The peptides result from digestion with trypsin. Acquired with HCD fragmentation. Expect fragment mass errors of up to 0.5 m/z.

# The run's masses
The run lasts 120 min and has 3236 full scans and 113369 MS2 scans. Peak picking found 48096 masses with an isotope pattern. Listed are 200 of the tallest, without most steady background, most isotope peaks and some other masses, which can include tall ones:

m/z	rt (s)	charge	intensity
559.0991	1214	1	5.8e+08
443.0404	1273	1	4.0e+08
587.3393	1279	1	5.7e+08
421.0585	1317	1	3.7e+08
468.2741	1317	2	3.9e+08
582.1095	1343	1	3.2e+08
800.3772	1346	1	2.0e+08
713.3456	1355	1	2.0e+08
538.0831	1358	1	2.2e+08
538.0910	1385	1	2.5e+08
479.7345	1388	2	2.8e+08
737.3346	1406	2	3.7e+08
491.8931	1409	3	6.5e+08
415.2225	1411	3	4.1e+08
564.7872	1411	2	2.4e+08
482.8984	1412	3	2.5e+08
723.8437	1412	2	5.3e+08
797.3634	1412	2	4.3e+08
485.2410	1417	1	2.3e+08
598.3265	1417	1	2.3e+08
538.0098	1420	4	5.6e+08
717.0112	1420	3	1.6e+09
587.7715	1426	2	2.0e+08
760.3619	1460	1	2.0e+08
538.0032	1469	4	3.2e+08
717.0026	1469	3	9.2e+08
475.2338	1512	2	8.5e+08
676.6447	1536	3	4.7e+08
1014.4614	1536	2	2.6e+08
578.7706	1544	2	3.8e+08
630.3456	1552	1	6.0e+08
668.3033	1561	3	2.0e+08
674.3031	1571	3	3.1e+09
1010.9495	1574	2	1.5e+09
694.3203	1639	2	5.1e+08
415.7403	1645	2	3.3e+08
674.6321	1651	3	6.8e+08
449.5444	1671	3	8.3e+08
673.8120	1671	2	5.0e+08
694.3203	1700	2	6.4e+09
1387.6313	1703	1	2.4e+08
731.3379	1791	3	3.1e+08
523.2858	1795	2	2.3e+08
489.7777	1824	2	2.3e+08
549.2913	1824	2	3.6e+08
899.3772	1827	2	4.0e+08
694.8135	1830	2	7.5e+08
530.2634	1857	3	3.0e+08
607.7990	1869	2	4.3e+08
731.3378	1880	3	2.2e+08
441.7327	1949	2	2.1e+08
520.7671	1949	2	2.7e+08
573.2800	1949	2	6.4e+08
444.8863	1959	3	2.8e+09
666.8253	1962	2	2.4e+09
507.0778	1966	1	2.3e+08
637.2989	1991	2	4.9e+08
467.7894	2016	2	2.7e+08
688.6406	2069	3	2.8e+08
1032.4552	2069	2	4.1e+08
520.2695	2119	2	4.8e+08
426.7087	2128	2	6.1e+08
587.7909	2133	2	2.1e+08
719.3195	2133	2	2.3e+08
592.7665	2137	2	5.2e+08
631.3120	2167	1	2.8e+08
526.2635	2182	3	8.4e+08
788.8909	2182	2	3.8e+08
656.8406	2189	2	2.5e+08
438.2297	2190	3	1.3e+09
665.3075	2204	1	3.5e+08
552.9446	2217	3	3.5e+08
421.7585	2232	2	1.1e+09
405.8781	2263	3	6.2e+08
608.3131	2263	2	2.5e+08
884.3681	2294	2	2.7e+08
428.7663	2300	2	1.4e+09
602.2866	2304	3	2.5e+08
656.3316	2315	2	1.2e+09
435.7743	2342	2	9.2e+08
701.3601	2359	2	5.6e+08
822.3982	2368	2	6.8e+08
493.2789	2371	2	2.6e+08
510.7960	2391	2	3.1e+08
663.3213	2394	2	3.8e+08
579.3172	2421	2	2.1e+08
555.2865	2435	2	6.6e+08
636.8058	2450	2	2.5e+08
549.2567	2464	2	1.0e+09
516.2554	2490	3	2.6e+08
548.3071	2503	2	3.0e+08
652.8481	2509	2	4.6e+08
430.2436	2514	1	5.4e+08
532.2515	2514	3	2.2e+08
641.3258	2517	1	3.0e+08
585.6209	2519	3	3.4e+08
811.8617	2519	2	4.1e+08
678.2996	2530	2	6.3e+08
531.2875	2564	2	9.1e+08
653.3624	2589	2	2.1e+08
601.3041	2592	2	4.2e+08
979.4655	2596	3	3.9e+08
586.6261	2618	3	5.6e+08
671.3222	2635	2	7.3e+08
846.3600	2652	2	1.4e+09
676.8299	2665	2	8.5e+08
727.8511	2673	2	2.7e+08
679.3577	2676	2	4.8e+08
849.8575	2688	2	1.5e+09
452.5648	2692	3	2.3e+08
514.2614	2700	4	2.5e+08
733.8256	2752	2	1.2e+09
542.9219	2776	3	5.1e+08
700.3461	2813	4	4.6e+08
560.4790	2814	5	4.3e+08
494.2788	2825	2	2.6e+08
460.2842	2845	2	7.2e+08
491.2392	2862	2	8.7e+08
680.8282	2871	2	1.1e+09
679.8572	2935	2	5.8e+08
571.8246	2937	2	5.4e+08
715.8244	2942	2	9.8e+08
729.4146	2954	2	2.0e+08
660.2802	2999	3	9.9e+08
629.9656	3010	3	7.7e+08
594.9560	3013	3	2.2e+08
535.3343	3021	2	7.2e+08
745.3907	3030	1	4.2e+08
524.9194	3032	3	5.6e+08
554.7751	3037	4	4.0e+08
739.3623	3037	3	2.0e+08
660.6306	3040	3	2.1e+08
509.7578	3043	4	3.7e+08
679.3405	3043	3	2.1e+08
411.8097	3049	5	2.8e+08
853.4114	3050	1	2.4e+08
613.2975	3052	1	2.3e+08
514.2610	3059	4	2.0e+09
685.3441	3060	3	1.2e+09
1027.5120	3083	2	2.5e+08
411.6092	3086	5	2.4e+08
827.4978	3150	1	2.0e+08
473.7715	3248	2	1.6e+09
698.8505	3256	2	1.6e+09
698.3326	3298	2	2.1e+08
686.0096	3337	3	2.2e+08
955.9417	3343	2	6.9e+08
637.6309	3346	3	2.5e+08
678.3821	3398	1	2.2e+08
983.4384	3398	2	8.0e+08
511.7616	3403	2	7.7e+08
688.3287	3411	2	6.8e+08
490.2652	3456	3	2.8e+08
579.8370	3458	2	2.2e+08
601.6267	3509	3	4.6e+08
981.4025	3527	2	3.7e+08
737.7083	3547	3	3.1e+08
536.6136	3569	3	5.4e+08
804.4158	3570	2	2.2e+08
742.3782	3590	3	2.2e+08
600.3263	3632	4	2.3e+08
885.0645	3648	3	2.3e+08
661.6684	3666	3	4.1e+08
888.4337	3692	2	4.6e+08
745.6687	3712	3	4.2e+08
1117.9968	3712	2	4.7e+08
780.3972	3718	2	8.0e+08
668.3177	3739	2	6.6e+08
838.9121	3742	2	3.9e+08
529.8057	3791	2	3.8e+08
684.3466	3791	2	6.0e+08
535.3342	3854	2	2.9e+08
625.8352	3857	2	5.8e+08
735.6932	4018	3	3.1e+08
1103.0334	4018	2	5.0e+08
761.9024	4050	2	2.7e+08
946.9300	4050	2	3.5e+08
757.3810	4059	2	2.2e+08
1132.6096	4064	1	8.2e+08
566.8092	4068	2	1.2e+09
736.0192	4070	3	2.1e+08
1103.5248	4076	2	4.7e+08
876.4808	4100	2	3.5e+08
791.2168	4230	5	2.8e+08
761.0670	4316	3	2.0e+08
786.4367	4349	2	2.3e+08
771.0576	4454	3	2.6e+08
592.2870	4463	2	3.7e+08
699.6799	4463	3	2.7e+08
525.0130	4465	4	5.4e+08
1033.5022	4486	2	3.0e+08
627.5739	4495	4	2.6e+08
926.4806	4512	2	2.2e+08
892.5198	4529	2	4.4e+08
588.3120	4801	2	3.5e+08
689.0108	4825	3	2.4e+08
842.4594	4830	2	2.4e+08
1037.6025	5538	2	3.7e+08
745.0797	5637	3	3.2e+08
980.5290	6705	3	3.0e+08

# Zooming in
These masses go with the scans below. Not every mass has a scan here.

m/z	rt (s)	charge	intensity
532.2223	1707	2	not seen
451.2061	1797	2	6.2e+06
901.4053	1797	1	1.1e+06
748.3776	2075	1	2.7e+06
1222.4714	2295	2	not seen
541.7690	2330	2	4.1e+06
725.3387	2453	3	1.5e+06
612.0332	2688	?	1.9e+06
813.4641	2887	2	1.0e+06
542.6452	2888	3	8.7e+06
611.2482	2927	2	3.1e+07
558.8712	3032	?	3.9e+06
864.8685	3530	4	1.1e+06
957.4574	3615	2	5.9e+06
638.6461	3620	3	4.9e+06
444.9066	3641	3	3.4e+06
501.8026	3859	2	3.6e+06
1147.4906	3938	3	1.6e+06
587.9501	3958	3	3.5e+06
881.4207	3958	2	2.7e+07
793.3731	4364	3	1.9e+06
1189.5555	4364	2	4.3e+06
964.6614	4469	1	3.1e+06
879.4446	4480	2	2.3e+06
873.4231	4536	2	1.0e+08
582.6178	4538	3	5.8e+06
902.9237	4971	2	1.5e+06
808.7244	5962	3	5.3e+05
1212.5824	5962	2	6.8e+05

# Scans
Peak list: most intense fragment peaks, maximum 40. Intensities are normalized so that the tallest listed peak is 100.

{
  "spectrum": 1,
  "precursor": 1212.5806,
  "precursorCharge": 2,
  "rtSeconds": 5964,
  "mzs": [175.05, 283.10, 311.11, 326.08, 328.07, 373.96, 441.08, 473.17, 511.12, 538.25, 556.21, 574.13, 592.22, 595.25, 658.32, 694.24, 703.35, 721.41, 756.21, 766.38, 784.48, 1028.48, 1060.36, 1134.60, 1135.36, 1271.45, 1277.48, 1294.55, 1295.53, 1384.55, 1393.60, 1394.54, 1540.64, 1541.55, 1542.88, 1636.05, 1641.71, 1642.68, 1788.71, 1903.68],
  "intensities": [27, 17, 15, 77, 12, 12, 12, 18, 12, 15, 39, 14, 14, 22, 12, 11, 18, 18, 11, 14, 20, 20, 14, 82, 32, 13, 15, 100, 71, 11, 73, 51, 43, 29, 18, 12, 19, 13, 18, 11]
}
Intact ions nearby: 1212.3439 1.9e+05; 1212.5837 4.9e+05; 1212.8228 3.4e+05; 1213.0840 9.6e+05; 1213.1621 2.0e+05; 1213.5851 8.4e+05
Peptide: FYPLDFTFVC[Carbamidomethyl]PTEIVAFSDR
Match probability: 99%
Other contenders: nothing close
Interpreted peaks: 175.05 is y1, 283.10 is a2, 311.11 is b2, 595.25 is y5, 694.24 is y6, 1134.60 is y10, 1277.48 is y11-NH3, 1294.55 is y11, 1295.53 is y11 isotope, 1393.60 is y12, 1394.54 is y12 isotope, 1540.64 is y13, 1541.55 is y13 isotope, 1641.71 is y14, 1642.68 is y14 isotope, 1788.71 is y15, 1903.68 is y16

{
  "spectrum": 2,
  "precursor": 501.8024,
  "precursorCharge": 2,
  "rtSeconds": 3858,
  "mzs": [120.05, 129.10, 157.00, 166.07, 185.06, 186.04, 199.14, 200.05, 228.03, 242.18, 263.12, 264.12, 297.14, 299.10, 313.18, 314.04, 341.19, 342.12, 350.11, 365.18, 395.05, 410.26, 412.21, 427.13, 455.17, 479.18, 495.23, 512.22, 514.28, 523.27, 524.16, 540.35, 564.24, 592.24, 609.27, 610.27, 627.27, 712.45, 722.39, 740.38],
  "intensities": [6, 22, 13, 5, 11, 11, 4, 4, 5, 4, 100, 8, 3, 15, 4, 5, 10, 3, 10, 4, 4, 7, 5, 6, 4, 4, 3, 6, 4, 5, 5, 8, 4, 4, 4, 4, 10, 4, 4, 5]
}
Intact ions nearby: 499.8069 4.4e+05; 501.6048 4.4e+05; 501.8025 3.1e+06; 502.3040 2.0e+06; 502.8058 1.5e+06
Peptide: IKANLLSPF
Match probability: 98%
Other contenders: nothing close
Interpreted peaks: 120.05 is immonium F, 166.07 is y1, 242.18 is b2, 263.12 is y2, 313.18 is b3, 350.11 is y3, 427.13 is b4, 523.27 is b5-NH3, 540.35 is b5, 712.45 is a7, 722.39 is b7-H2O, 740.38 is b7

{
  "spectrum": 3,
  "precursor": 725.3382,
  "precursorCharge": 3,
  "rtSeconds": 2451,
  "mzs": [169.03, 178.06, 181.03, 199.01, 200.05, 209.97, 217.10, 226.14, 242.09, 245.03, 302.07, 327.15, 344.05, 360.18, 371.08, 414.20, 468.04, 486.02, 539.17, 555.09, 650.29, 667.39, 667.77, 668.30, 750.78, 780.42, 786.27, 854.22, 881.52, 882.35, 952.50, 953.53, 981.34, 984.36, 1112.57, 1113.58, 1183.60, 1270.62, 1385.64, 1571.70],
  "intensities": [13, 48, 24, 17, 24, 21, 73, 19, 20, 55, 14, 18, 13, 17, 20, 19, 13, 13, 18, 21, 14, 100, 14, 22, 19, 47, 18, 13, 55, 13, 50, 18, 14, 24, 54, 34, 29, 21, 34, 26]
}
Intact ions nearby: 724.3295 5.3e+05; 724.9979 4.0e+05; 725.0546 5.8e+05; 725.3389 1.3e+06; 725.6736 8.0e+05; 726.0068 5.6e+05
Peptide: DEDGSVADDSAC[Carbamidomethyl]ATLPRPVAK
Match probability: 99%
Other contenders: nothing close
Interpreted peaks: 200.05 is y2-H2O, 217.10 is a2, 245.03 is b2, 302.07 is b6 2+, 360.18 is b3, 414.20 is y4, 486.02 is b5-H2O, 650.29 is y6-NH3, 667.39 is y6, 750.78 is y14 2+, 780.42 is y7, 786.27 is y15 2+, 881.52 is y8, 882.35 is y8 isotope, 952.50 is y9, 953.53 is y9 isotope, 1112.57 is y10, 1113.58 is y10 isotope, 1183.60 is y11, 1270.62 is y12, 1385.64 is y13, 1571.70 is y15

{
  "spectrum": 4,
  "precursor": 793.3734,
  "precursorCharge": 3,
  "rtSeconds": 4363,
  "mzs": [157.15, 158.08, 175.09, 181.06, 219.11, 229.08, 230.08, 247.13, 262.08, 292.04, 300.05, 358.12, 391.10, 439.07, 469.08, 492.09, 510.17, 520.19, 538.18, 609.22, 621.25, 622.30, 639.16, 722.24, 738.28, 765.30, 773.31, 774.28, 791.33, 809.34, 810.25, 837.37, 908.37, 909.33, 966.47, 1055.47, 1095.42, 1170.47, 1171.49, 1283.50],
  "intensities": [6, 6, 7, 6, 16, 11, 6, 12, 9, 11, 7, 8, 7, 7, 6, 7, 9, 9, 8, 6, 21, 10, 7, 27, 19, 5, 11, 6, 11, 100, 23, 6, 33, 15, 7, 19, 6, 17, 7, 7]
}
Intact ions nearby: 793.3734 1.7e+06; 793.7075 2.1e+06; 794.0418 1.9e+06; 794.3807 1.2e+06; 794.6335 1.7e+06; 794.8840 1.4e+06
Peptide: VFYQAEVEELDFVSTTEESR
Match probability: 99%
Other contenders: nothing close
Interpreted peaks: 157.15 is y1-H2O, 158.08 is y1-NH3, 175.09 is y1, 219.11 is a2, 229.08 is b2-H2O, 247.13 is b2, 262.08 is y2, 391.10 is y3, 510.17 is a4, 520.19 is y4, 538.18 is b4, 609.22 is b5, 621.25 is y5, 622.30 is y5 isotope, 722.24 is y6, 738.28 is b6, 791.33 is y7-H2O, 809.34 is y7, 810.25 is y7 isotope, 837.37 is b7, 908.37 is y8, 909.33 is y8 isotope, 966.47 is b8, 1055.47 is y9, 1095.42 is b9, 1170.47 is y10, 1171.49 is y10 isotope, 1283.50 is y11

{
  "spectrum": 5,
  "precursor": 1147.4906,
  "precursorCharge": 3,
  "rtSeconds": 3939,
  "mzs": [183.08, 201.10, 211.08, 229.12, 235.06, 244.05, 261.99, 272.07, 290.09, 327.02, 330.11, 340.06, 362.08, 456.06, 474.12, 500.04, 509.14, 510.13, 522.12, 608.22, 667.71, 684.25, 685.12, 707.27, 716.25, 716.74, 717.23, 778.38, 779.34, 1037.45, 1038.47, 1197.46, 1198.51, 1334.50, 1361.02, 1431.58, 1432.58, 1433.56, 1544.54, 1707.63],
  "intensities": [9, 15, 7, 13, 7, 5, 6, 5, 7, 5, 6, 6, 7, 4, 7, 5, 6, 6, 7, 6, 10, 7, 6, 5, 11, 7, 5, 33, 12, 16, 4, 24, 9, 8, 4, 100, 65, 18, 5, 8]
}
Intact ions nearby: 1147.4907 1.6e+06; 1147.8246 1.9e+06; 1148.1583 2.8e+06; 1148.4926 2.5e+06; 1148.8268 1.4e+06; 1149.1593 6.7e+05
Peptide: EVEC[Carbamidomethyl]TTYSEIC[Carbamidomethyl]TMEYIPHC[Carbamidomethyl]GSDGIVYGNR
Match probability: 90%
Other contenders: nothing close
Interpreted peaks: 201.10 is a2, 211.08 is b2-H2O, 229.12 is b2, 272.07 is y2-NH3, 330.11 is a3, 340.06 is b3-H2O, 500.04 is b4-H2O, 509.14 is y4, 608.22 is y5, 667.71 is y12 2+, 716.25 is y13 2+, 778.38 is y7, 779.34 is y7 isotope, 1037.45 is y10, 1038.47 is y10 isotope, 1197.46 is y11, 1198.51 is y11 isotope, 1334.50 is y12, 1431.58 is y13, 1432.58 is y13 isotope, 1544.54 is y14, 1707.63 is y15

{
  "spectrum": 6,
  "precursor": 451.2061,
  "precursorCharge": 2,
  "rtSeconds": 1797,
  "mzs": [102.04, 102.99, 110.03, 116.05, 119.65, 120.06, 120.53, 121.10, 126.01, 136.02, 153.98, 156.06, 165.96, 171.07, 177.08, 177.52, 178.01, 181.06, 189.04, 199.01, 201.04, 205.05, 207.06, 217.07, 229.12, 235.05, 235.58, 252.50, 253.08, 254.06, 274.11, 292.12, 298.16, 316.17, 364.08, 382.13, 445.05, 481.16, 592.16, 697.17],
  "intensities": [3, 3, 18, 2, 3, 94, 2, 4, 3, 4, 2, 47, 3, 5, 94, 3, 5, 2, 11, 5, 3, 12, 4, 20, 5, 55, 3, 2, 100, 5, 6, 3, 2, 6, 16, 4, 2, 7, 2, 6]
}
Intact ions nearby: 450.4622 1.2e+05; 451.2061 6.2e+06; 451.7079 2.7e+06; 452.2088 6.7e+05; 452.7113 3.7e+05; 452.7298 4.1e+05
Peptide: GFSEVEPH
Match probability: 99%
Other contenders: nothing close
Interpreted peaks: 110.03 is immonium H, 120.06 is immonium F, 156.06 is y1, 177.08 is a2, 205.05 is b2, 235.05 is y2-H2O, 253.08 is y2, 274.11 is b3-H2O, 292.12 is b3, 364.08 is y3-H2O, 382.13 is y3, 481.16 is y4, 592.16 is y5-H2O

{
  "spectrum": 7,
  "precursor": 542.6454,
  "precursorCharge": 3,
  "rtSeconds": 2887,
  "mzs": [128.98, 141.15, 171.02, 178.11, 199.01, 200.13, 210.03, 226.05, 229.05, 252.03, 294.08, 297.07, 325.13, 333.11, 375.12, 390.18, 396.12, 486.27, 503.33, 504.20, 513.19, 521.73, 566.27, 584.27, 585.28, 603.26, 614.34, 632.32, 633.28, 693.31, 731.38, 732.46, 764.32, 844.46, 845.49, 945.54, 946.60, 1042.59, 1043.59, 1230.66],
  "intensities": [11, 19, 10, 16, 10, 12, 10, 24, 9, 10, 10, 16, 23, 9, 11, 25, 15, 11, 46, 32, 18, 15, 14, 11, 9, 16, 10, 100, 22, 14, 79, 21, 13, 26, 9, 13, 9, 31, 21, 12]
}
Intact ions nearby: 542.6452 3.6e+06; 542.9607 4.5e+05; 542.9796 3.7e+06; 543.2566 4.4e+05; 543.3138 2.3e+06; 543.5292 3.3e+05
Peptide: APQVSTPTLVEISRK
Match probability: 99%
Other contenders: nothing close
Interpreted peaks: 128.98 is y1-H2O, 141.15 is a2, 252.03 is y4 2+, 297.07 is b3, 390.18 is y3, 396.12 is b4, 486.27 is y4-NH3, 503.33 is y4, 521.73 is y9 2+, 566.27 is b6-H2O, 584.27 is b6, 614.34 is y5-H2O, 632.32 is y5, 633.28 is y5 isotope, 731.38 is y6, 732.46 is y6 isotope, 764.32 is b8-H2O, 844.46 is y7, 845.49 is y7 isotope, 945.54 is y8, 946.60 is y8 isotope, 1042.59 is y9, 1043.59 is y9 isotope, 1230.66 is y11

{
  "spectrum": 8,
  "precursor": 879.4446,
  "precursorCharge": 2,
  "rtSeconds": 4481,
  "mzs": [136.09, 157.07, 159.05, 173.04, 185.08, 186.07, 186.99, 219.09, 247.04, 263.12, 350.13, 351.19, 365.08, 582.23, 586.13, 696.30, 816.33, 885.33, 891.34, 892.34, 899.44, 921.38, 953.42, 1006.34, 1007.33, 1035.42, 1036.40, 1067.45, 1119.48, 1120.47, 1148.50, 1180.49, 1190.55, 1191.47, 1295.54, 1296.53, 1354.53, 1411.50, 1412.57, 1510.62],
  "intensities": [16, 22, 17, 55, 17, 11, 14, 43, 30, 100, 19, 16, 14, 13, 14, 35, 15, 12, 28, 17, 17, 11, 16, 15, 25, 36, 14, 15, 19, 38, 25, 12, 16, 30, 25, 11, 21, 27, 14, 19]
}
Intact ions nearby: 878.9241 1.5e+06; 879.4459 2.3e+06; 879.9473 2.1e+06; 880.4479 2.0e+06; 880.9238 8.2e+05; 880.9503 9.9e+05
Peptide: TLTEHNPAGNIFISPF
Match probability: 99%
Other contenders: nothing close
Interpreted peaks: 186.99 is a2, 263.12 is y2, 350.13 is y3, 582.23 is b5, 696.30 is b6, 921.38 is b9, 1035.42 is b10, 1036.40 is b10 isotope, 1148.50 is b11, 1295.54 is b12, 1296.53 is b12 isotope

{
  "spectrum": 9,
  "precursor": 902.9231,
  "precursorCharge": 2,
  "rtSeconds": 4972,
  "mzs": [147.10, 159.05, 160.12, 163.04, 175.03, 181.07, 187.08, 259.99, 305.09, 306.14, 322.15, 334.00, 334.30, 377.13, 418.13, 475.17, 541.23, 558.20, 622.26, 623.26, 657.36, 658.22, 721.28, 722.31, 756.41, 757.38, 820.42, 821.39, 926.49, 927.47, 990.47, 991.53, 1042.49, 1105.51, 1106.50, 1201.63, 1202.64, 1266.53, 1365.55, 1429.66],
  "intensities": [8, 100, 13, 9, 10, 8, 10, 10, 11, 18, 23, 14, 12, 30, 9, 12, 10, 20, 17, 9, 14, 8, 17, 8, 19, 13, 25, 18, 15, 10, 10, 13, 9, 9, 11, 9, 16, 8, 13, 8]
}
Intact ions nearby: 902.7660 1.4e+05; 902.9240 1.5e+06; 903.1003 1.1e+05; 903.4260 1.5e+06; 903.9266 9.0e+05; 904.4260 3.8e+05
Peptide: [Carbamyl]-FWYC[Carbamidomethyl]DGIVVM[Oxidation]NTLK
Match probability: 85%
Other contenders: nothing close
Interpreted peaks: 147.10 is y1, 159.05 is immonium W, 163.04 is a1, 259.99 is y2, 377.13 is b2, 475.17 is y4, 622.26 is y5, 623.26 is y5 isotope, 721.28 is y6, 722.31 is y6 isotope, 820.42 is y7, 990.47 is y9, 1105.51 is y10

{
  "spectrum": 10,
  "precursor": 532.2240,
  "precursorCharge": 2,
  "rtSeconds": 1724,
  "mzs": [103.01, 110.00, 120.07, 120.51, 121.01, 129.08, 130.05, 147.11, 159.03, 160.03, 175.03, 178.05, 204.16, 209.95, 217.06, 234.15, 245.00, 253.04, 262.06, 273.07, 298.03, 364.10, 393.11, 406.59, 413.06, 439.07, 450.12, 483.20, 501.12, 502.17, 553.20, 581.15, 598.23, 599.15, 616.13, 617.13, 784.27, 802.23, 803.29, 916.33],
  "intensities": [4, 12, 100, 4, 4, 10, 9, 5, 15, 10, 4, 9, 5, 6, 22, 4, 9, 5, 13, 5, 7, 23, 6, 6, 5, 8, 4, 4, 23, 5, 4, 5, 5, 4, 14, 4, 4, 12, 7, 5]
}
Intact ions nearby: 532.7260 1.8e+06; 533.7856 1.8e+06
Peptide: FNWDHC[Carbamidomethyl]GK
Match probability: 99%
Other contenders: nothing close
Interpreted peaks: 110.00 is immonium H, 129.08 is y1-H2O, 147.11 is y1, 159.03 is immonium W, 204.16 is y2, 234.15 is a2, 245.00 is b2-NH3, 262.06 is b2, 364.10 is y3, 483.20 is y4-H2O, 501.12 is y4, 502.17 is y4 isotope, 598.23 is y5-H2O, 616.13 is y5, 617.13 is y5 isotope, 784.27 is y6-H2O, 802.23 is y6, 803.29 is y6 isotope, 916.33 is y7

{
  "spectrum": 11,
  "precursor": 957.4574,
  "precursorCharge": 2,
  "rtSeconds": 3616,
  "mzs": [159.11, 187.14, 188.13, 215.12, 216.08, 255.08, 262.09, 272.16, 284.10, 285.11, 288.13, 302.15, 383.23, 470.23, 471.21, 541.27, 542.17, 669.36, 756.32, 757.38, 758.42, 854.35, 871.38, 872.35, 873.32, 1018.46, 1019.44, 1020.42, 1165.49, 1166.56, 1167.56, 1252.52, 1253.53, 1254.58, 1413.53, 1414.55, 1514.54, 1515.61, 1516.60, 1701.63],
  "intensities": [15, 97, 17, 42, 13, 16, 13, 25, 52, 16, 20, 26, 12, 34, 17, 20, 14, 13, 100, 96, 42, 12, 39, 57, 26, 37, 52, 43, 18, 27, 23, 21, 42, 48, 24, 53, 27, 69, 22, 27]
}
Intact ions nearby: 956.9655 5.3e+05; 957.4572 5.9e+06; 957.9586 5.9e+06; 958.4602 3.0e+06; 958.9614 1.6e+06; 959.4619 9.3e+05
Peptide: TISVTC[Carbamidomethyl]SFFN[Deamidated]SQAPTPR
Match probability: 95%
Other contenders: nothing close
Interpreted peaks: 187.14 is a2, 215.12 is b2, 255.08 is y2-NH3, 272.16 is y2, 284.10 is b3-H2O, 302.15 is b3, 383.23 is b4-H2O, 470.23 is y4, 541.27 is y5, 669.36 is y6, 756.32 is y7, 854.35 is y8-NH3, 871.38 is y8, 1018.46 is y9, 1165.49 is y10, 1252.52 is y11

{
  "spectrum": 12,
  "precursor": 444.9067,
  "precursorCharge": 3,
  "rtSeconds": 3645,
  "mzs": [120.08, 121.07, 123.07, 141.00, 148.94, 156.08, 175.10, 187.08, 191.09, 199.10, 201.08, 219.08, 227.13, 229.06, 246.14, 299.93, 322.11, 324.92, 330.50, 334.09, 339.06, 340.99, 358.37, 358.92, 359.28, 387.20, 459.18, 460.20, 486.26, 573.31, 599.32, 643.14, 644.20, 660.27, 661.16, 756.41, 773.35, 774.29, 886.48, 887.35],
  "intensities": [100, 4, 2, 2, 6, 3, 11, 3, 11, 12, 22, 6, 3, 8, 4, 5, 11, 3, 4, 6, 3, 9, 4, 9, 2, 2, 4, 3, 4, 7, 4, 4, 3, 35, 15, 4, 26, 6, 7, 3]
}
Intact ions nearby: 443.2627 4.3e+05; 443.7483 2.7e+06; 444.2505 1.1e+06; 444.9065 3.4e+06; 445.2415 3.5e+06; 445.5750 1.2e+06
Peptide: FADLLLSNHFR
Match probability: 99%
Other contenders: nothing close
Interpreted peaks: 120.08 is immonium F, 175.10 is y1, 191.09 is a2, 201.08 is b2-H2O, 219.08 is b2, 322.11 is y2, 334.09 is b3, 387.20 is y6 2+, 459.18 is y3, 573.31 is y4, 660.27 is y5, 661.16 is y5 isotope, 773.35 is y6, 774.29 is y6 isotope, 886.48 is y7, 887.35 is y7 isotope

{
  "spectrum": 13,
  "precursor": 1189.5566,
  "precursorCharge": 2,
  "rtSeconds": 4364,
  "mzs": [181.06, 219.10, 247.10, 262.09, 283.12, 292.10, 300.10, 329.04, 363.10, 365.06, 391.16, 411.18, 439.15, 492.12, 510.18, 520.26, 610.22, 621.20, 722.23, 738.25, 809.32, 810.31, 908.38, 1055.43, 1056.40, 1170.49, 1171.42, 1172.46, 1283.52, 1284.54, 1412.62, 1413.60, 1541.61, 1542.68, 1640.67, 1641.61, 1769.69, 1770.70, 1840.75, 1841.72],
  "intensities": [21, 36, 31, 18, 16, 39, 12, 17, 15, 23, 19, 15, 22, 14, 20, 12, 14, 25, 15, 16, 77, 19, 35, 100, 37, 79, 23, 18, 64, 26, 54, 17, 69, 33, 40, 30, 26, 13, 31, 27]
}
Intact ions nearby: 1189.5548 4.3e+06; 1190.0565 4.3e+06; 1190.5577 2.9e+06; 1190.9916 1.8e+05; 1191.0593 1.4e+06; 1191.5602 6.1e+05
The same neutral mass as scan 4, in a different charge state and at about the same time. Recurring here: scan 4's y3, y5, y6, y7, y8, y9, y10 and y11.
Peptide: VFYQAEVEELDFVSTTEESR
Match probability: 99%
Other contenders: nothing close
Interpreted peaks: 219.10 is a2, 247.10 is b2, 262.09 is y2, 391.16 is y3, 510.18 is a4, 520.26 is y4 or b4-H2O, 621.20 is y5, 722.23 is y6, 738.25 is b6, 809.32 is y7, 810.31 is y7 isotope, 908.38 is y8, 1055.43 is y9, 1056.40 is y9 isotope, 1170.49 is y10, 1171.42 is y10 isotope, 1283.52 is y11, 1284.54 is y11 isotope, 1412.62 is y12, 1413.60 is y12 isotope, 1541.61 is y13, 1542.68 is y13 isotope, 1640.67 is y14, 1641.61 is y14 isotope, 1769.69 is y15, 1770.70 is y15 isotope, 1840.75 is y16, 1841.72 is y16 isotope

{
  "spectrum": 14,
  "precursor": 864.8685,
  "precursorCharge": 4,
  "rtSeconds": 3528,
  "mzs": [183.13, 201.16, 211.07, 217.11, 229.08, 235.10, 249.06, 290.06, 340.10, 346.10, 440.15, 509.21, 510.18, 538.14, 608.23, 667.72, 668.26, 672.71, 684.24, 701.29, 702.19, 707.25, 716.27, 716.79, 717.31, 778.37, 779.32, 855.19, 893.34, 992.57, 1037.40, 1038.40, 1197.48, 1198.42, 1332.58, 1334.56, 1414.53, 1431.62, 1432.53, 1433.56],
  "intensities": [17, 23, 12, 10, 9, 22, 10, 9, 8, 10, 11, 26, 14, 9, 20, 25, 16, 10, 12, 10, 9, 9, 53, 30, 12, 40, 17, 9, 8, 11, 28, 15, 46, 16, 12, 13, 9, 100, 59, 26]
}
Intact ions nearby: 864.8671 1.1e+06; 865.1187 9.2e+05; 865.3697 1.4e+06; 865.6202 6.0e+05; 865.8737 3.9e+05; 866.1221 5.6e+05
Relative to scan 5, the neutral mass is about 15.99 Da heavier. The peaks in common include that scan's y5, y7, y10, y11, y12, y12 2+, y13 and y13 2+.
Peptide: EVEC[Carbamidomethyl]TTYSEIC[Carbamidomethyl]TM[Oxidation]EYIPHC[Carbamidomethyl]GSDGIVYGNR
Match probability: 90%
Other contenders: nothing close
Interpreted peaks: 201.16 is a2, 211.07 is b2-H2O, 229.08 is b2, 340.10 is b3-H2O, 346.10 is y3, 509.21 is y4, 608.23 is y5, 667.72 is y12 2+, 716.27 is y13 2+, 778.37 is y7, 779.32 is y7 isotope, 893.34 is y8, 992.57 is y17 2+, 1037.40 is y10, 1038.40 is y10 isotope, 1197.48 is y11, 1198.42 is y11 isotope, 1334.56 is y12, 1414.53 is y13-NH3, 1431.62 is y13, 1432.53 is y13 isotope

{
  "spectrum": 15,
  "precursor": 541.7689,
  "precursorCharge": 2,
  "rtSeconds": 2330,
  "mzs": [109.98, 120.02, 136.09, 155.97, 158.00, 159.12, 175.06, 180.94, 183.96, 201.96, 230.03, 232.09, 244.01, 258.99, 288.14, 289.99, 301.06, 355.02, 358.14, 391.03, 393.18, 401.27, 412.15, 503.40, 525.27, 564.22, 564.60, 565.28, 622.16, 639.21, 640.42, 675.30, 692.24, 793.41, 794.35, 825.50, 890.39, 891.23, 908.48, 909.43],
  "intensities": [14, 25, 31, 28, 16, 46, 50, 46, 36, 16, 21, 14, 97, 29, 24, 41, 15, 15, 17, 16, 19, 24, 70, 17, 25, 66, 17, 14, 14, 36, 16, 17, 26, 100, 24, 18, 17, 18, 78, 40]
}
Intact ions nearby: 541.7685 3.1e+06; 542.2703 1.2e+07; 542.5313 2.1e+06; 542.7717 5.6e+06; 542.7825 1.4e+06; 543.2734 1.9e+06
Peptide: [Carbamyl]-MDTQYLLR
Match probability: 85%
Other contenders: nothing close
Interpreted peaks: 136.09 is immonium Y, 158.00 is y1-NH3, 175.06 is y1, 288.14 is y2, 289.99 is b2, 391.03 is b3, 401.27 is y3, 564.22 is y4, 675.30 is y5-NH3, 692.24 is y5, 793.41 is y6, 794.35 is y6 isotope, 890.39 is b7-H2O or y7-H2O, 908.48 is y7, 909.43 is y7 isotope

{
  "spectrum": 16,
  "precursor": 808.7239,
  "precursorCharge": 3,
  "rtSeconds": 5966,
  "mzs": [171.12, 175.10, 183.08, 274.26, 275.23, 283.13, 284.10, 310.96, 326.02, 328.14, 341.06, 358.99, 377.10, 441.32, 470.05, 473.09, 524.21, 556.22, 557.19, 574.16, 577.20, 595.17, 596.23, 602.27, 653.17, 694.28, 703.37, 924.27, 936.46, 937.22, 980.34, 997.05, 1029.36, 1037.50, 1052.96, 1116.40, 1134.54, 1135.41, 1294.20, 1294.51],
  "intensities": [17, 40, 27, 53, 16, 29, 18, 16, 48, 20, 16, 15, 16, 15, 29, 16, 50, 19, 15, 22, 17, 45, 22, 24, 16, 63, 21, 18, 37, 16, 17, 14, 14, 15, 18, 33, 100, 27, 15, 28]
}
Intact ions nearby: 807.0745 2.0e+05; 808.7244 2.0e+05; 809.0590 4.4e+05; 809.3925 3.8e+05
Same neutral mass as scan 1, in a different charge state and at about the same time. Shared peaks include that scan's b2, y1, y5, y6, y10 and y11.
Peptide: FYPLDFTFVC[Carbamidomethyl]PTEIVAFSDR
Match probability: 99%
Other contenders: nothing close
Interpreted peaks: 175.10 is y1, 283.13 is a2, 310.96 is b2, 377.10 is y3, 524.21 is y4, 577.20 is y5-H2O, 595.17 is y5, 596.23 is y5 isotope, 694.28 is y6, 936.46 is y8, 1037.50 is y9, 1116.40 is b19-H2O 2+, 1134.54 is y10, 1135.41 is y10 isotope, 1294.51 is y11

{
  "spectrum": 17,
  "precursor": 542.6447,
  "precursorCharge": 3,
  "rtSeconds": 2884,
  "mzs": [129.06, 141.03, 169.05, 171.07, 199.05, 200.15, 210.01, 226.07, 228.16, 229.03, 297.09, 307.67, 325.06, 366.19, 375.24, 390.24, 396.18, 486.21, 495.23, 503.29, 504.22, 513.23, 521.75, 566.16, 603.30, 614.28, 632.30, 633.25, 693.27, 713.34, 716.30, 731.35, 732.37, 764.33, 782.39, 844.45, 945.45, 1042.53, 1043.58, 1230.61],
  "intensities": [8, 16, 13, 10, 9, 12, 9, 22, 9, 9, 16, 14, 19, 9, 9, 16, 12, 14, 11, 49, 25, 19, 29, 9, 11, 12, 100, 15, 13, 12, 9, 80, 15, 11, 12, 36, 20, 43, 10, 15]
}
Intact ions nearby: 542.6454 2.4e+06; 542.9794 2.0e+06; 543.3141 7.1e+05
Same precursor as scan 7 and at about the same time. The peaks in common include scan 7's y4, y5, y6, y7, y8, y9, y9 2+ and y11.
Peptide: APQVSTPTLVEISRK
Match probability: 99%
Other contenders: nothing close
Interpreted peaks: 129.06 is y1-H2O, 141.03 is a2, 169.05 is b2, 297.09 is b3, 366.19 is y6 2+, 390.24 is y3, 396.18 is b4, 486.21 is y4-NH3, 503.29 is y4, 521.75 is y9 2+, 566.16 is b6-H2O, 614.28 is y5-H2O, 632.30 is y5, 633.25 is y5 isotope, 713.34 is y6-H2O, 731.35 is y6, 732.37 is y6 isotope, 764.33 is b8-H2O, 782.39 is b8, 844.45 is y7, 945.45 is y8, 1042.53 is y9, 1043.58 is y9 isotope, 1230.61 is y11

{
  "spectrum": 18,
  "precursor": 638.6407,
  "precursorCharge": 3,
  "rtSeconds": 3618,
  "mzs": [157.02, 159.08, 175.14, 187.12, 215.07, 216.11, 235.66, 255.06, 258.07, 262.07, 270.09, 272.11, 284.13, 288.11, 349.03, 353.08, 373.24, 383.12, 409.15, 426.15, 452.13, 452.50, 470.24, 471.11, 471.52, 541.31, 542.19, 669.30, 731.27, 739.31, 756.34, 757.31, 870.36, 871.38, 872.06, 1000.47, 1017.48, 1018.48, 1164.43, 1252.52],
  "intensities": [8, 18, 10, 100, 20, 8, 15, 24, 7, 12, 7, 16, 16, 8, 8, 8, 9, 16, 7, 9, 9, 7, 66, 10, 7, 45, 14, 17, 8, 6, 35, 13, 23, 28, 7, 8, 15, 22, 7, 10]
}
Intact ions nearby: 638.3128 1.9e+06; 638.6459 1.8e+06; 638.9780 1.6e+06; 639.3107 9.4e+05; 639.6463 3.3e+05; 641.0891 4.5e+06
Same neutral mass as scan 11, at another charge and at about the same time. Shared peaks include that scan's y2, y4, y5, y6, y7, y8, y9 and y11.
Peptide: TISVTC[Carbamidomethyl]SFFN[Deamidated]SQAPTPR
Match probability: 95%
Other contenders: nothing close
Interpreted peaks: 157.02 is y1-H2O, 175.14 is y1, 187.12 is a2, 215.07 is b2, 235.66 is y4 2+, 255.06 is y2-NH3, 272.11 is y2, 284.13 is b3-H2O, 373.24 is y3 or a4, 383.12 is b4-H2O, 452.13 is y4-H2O, 470.24 is y4, 471.11 is y4 isotope, 541.31 is y5, 542.19 is y5 isotope, 669.30 is y6, 731.27 is b7-H2O, 739.31 is y7-NH3, 756.34 is y7, 870.36 is b16 2+, 871.38 is y8, 1000.47 is y9-H2O, 1018.48 is y9, 1252.52 is y11

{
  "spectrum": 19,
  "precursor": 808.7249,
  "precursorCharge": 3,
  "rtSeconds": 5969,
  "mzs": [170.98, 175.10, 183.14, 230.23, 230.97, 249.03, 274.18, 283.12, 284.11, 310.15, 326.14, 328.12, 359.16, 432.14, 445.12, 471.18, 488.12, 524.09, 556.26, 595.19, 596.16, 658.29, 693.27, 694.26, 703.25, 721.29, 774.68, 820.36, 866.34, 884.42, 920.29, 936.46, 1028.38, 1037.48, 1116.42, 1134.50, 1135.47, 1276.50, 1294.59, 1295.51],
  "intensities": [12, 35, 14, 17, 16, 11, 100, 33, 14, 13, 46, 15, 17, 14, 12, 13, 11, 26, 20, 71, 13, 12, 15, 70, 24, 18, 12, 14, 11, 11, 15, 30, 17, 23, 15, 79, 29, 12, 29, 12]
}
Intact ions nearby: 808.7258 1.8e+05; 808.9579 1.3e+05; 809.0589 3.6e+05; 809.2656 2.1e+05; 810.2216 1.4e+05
The same precursor as scan 16 and at about the same time. The peaks in common include that scan's y1, y4, y5, y6, y8, y9, y10 and y11.
Peptide: FYPLDFTFVC[Carbamidomethyl]PTEIVAFSDR
Match probability: 90%
Other contenders: nothing close
Interpreted peaks: 175.10 is y1, 283.12 is a2, 359.16 is y3-H2O, 524.09 is y4, 595.19 is y5, 596.16 is y5 isotope, 694.26 is y6, 866.34 is b7-H2O or b14 2+, 884.42 is b7, 936.46 is y8, 1037.48 is y9, 1116.42 is b19-H2O 2+ or y10-H2O, 1134.50 is y10, 1135.47 is y10 isotope, 1276.50 is y11-H2O, 1294.59 is y11, 1295.51 is y11 isotope

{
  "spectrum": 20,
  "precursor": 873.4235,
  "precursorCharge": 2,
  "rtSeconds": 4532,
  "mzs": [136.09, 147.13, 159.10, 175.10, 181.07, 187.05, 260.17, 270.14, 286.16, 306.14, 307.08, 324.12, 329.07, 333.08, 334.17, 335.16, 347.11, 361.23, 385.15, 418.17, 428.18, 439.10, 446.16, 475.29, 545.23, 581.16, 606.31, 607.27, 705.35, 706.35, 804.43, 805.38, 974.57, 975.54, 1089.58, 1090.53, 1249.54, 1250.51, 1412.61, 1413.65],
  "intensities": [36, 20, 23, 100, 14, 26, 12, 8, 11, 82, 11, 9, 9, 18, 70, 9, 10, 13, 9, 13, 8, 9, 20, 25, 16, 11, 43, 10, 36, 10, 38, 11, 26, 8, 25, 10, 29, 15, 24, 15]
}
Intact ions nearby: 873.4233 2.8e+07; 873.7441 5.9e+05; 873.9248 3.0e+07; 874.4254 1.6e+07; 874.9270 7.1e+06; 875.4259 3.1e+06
Relative to scan 9, this peptide measures about 59.00 Da lighter. Shared peaks include that scan's y1, y2 and y4.
Peptide: FWYC[Carbamidomethyl]DGIVVMNTLK
Match probability: 99%
Other contenders: nothing close
Interpreted peaks: 136.09 is immonium Y, 147.13 is y1, 159.10 is immonium W, 260.17 is y2, 306.14 is a2, 334.17 is b2, 361.23 is y3, 475.29 is y4, 545.23 is y10 2+, 606.31 is y5, 607.27 is y5 isotope, 705.35 is y6, 706.35 is y6 isotope, 804.43 is y7, 805.38 is y7 isotope, 974.57 is y9, 975.54 is y9 isotope, 1089.58 is y10, 1090.53 is y10 isotope, 1249.54 is y11, 1250.51 is y11 isotope, 1412.61 is y12, 1413.65 is y12 isotope

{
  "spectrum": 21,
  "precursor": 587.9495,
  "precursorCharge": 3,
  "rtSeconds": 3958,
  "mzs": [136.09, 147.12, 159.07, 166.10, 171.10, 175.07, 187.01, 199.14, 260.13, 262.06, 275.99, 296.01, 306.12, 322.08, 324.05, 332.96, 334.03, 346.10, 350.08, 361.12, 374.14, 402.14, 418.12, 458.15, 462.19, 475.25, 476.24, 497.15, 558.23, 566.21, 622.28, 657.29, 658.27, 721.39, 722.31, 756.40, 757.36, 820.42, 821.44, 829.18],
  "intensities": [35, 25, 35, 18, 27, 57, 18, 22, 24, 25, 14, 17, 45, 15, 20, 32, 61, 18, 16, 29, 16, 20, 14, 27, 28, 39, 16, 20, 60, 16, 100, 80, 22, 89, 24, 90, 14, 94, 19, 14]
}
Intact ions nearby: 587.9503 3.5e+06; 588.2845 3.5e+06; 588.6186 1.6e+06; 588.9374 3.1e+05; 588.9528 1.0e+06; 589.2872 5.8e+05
Against scan 20, the neutral mass is about 15.99 Da heavier. The peaks in common include that scan's b2, y1, y2 and y4. Moved by the same mass: scan 20's y5 to 622.28, y6 to 721.39, y7 to 820.42.
Peptide: FWYC[Carbamidomethyl]DGIVVM[Oxidation]NTLK
Match probability: 99%
Other contenders: nothing close
Interpreted peaks: 136.09 is immonium Y, 147.12 is y1, 159.07 is immonium W, 260.13 is y2, 306.12 is a2, 334.03 is b2, 361.12 is y3 or y6 2+, 458.15 is y4-NH3 or y8-H2O 2+, 475.25 is y4, 476.24 is y4 isotope, 497.15 is b3, 622.28 is y5, 657.29 is b4, 658.27 is b4 isotope, 721.39 is y6, 722.31 is y6 isotope, 820.42 is y7, 821.44 is y7 isotope, 829.18 is b6

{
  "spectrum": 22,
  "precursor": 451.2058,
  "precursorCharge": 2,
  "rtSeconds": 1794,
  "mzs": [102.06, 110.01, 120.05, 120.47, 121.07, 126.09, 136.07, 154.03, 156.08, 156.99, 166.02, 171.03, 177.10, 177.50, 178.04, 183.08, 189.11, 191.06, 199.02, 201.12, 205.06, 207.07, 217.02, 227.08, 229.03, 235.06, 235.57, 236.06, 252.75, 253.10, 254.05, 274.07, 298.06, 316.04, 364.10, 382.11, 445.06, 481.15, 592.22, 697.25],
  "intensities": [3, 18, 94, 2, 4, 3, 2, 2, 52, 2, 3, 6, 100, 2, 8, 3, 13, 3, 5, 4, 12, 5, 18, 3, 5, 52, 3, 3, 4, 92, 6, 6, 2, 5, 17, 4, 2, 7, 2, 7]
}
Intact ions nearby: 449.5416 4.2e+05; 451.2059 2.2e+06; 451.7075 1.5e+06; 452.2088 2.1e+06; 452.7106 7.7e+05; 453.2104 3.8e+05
The same precursor as scan 6 and at about the same time. Recurring here: scan 6's b2, y1, y2, y3 and y4.
Peptide: GFSEVEPH
Match probability: 98%
Other contenders: nothing close
Interpreted peaks: 110.01 is immonium H, 120.05 is immonium F, 156.08 is y1, 177.10 is a2, 205.06 is b2, 235.06 is y2-H2O, 253.10 is y2, 274.07 is b3-H2O, 364.10 is y3-H2O, 382.11 is y3, 481.15 is y4, 592.22 is y5-H2O, 697.25 is y6

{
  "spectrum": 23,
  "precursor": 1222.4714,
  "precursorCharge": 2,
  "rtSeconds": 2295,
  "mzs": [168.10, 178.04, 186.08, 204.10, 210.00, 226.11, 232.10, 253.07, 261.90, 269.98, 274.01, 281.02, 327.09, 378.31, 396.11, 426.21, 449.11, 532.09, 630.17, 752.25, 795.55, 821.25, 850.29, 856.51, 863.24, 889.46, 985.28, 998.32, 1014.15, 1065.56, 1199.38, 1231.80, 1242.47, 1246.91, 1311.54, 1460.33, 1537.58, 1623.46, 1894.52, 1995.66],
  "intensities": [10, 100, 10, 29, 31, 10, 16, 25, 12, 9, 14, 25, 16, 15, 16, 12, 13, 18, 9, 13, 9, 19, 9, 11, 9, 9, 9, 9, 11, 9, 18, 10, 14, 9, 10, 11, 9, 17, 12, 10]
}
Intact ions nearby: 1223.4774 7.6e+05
Peptide: C[Pyro-carbamidomethyl]HPATGVDYTC[Carbamidomethyl]EC[Carbamidomethyl]ASGYQGDGR
Match probability: 40%
Other contenders: nothing close
Interpreted peaks: 232.10 is y2, 253.07 is a2, 281.02 is b2, 449.11 is b4, 532.09 is b5-H2O or y5, 752.25 is y7, 821.25 is b8, 998.32 is y18 2+, 1199.38 is y11, 1460.33 is y13, 1623.46 is y14, 1894.52 is y17 or b17-H2O, 1995.66 is y18

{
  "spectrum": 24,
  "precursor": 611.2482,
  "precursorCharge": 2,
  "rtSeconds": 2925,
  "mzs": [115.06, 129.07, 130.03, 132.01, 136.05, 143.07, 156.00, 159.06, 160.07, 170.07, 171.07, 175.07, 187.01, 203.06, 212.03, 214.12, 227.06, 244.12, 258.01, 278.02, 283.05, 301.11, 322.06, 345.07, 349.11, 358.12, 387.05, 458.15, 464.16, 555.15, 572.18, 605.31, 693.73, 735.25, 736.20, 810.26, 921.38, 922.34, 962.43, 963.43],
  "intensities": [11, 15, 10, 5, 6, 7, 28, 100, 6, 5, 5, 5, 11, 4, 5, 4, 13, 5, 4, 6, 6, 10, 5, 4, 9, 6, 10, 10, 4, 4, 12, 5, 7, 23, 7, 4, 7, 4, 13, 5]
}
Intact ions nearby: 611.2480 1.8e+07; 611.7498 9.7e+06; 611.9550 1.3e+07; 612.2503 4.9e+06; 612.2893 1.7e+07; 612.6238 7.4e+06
Peptide: GGWWYNAC[Carbamidomethyl]AH
Match probability: 99%
Other contenders: nothing close
Interpreted peaks: 115.06 is b2, 136.05 is immonium Y, 156.00 is y1, 159.06 is immonium W, 227.06 is y2, 283.05 is b3-H2O, 301.11 is b3, 387.05 is y3, 458.15 is y4, 555.15 is y5-NH3, 572.18 is y5, 735.25 is y6, 736.20 is y6 isotope, 921.38 is y7, 922.34 is y7 isotope

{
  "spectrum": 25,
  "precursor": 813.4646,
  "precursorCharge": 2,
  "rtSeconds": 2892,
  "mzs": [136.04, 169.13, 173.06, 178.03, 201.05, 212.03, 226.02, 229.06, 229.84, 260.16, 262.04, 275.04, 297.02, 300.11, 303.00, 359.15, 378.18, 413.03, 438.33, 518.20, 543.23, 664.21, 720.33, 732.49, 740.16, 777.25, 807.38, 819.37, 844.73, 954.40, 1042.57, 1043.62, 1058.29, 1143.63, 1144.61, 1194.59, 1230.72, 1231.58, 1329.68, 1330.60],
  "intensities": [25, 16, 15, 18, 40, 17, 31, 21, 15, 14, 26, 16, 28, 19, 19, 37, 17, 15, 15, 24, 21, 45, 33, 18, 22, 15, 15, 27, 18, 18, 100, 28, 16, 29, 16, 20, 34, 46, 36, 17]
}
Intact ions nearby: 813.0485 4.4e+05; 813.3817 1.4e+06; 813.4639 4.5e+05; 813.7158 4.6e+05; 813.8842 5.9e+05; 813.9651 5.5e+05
Same neutral mass as scan 7, in a different charge state and at about the same time. Shared peaks include that scan's b3, y9 and y11.
Peptide: APQVSTPTLVEISRK
Match probability: 99%
Other contenders: nothing close
Interpreted peaks: 169.13 is b2, 297.02 is b3, 303.00 is y2, 378.18 is b4-H2O, 664.21 is b7-NH3, 720.33 is y13-H2O 2+, 1042.57 is y9, 1043.62 is y9 isotope, 1143.63 is y10, 1144.61 is y10 isotope, 1230.72 is y11, 1329.68 is y12, 1330.60 is y12 isotope

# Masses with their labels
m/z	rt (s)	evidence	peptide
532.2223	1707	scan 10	FNWDHC[Carbamidomethyl]GK
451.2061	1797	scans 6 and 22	GFSEVEPH
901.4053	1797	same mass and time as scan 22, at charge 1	GFSEVEPH
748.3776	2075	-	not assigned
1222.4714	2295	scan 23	C[Pyro-carbamidomethyl]HPATGVDYTC[Carbamidomethyl]EC[Carbamidomethyl]ASGYQGDGR (only a guess)
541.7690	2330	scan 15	[Carbamyl]-MDTQYLLR
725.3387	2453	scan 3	DEDGSVADDSAC[Carbamidomethyl]ATLPRPVAK
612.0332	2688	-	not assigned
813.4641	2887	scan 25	APQVSTPTLVEISRK
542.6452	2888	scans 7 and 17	APQVSTPTLVEISRK
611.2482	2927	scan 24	GGWWYNAC[Carbamidomethyl]AH
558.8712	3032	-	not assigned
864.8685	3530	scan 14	EVEC[Carbamidomethyl]TTYSEIC[Carbamidomethyl]TM[Oxidation]EYIPHC[Carbamidomethyl]GSDGIVYGNR
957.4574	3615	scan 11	TISVTC[Carbamidomethyl]SFFN[Deamidated]SQAPTPR
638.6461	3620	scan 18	TISVTC[Carbamidomethyl]SFFN[Deamidated]SQAPTPR
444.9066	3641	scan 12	FADLLLSNHFR
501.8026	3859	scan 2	IKANLLSPF
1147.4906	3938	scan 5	EVEC[Carbamidomethyl]TTYSEIC[Carbamidomethyl]TMEYIPHC[Carbamidomethyl]GSDGIVYGNR
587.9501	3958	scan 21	FWYC[Carbamidomethyl]DGIVVM[Oxidation]NTLK
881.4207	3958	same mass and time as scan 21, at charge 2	FWYC[Carbamidomethyl]DGIVVM[Oxidation]NTLK
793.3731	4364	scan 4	VFYQAEVEELDFVSTTEESR
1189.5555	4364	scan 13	VFYQAEVEELDFVSTTEESR
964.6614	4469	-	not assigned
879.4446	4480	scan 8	TLTEHNPAGNIFISPF
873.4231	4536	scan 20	FWYC[Carbamidomethyl]DGIVVMNTLK
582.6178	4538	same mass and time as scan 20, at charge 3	FWYC[Carbamidomethyl]DGIVVMNTLK
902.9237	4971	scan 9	[Carbamyl]-FWYC[Carbamidomethyl]DGIVVM[Oxidation]NTLK
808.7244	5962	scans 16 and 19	FYPLDFTFVC[Carbamidomethyl]PTEIVAFSDR
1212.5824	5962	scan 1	FYPLDFTFVC[Carbamidomethyl]PTEIVAFSDR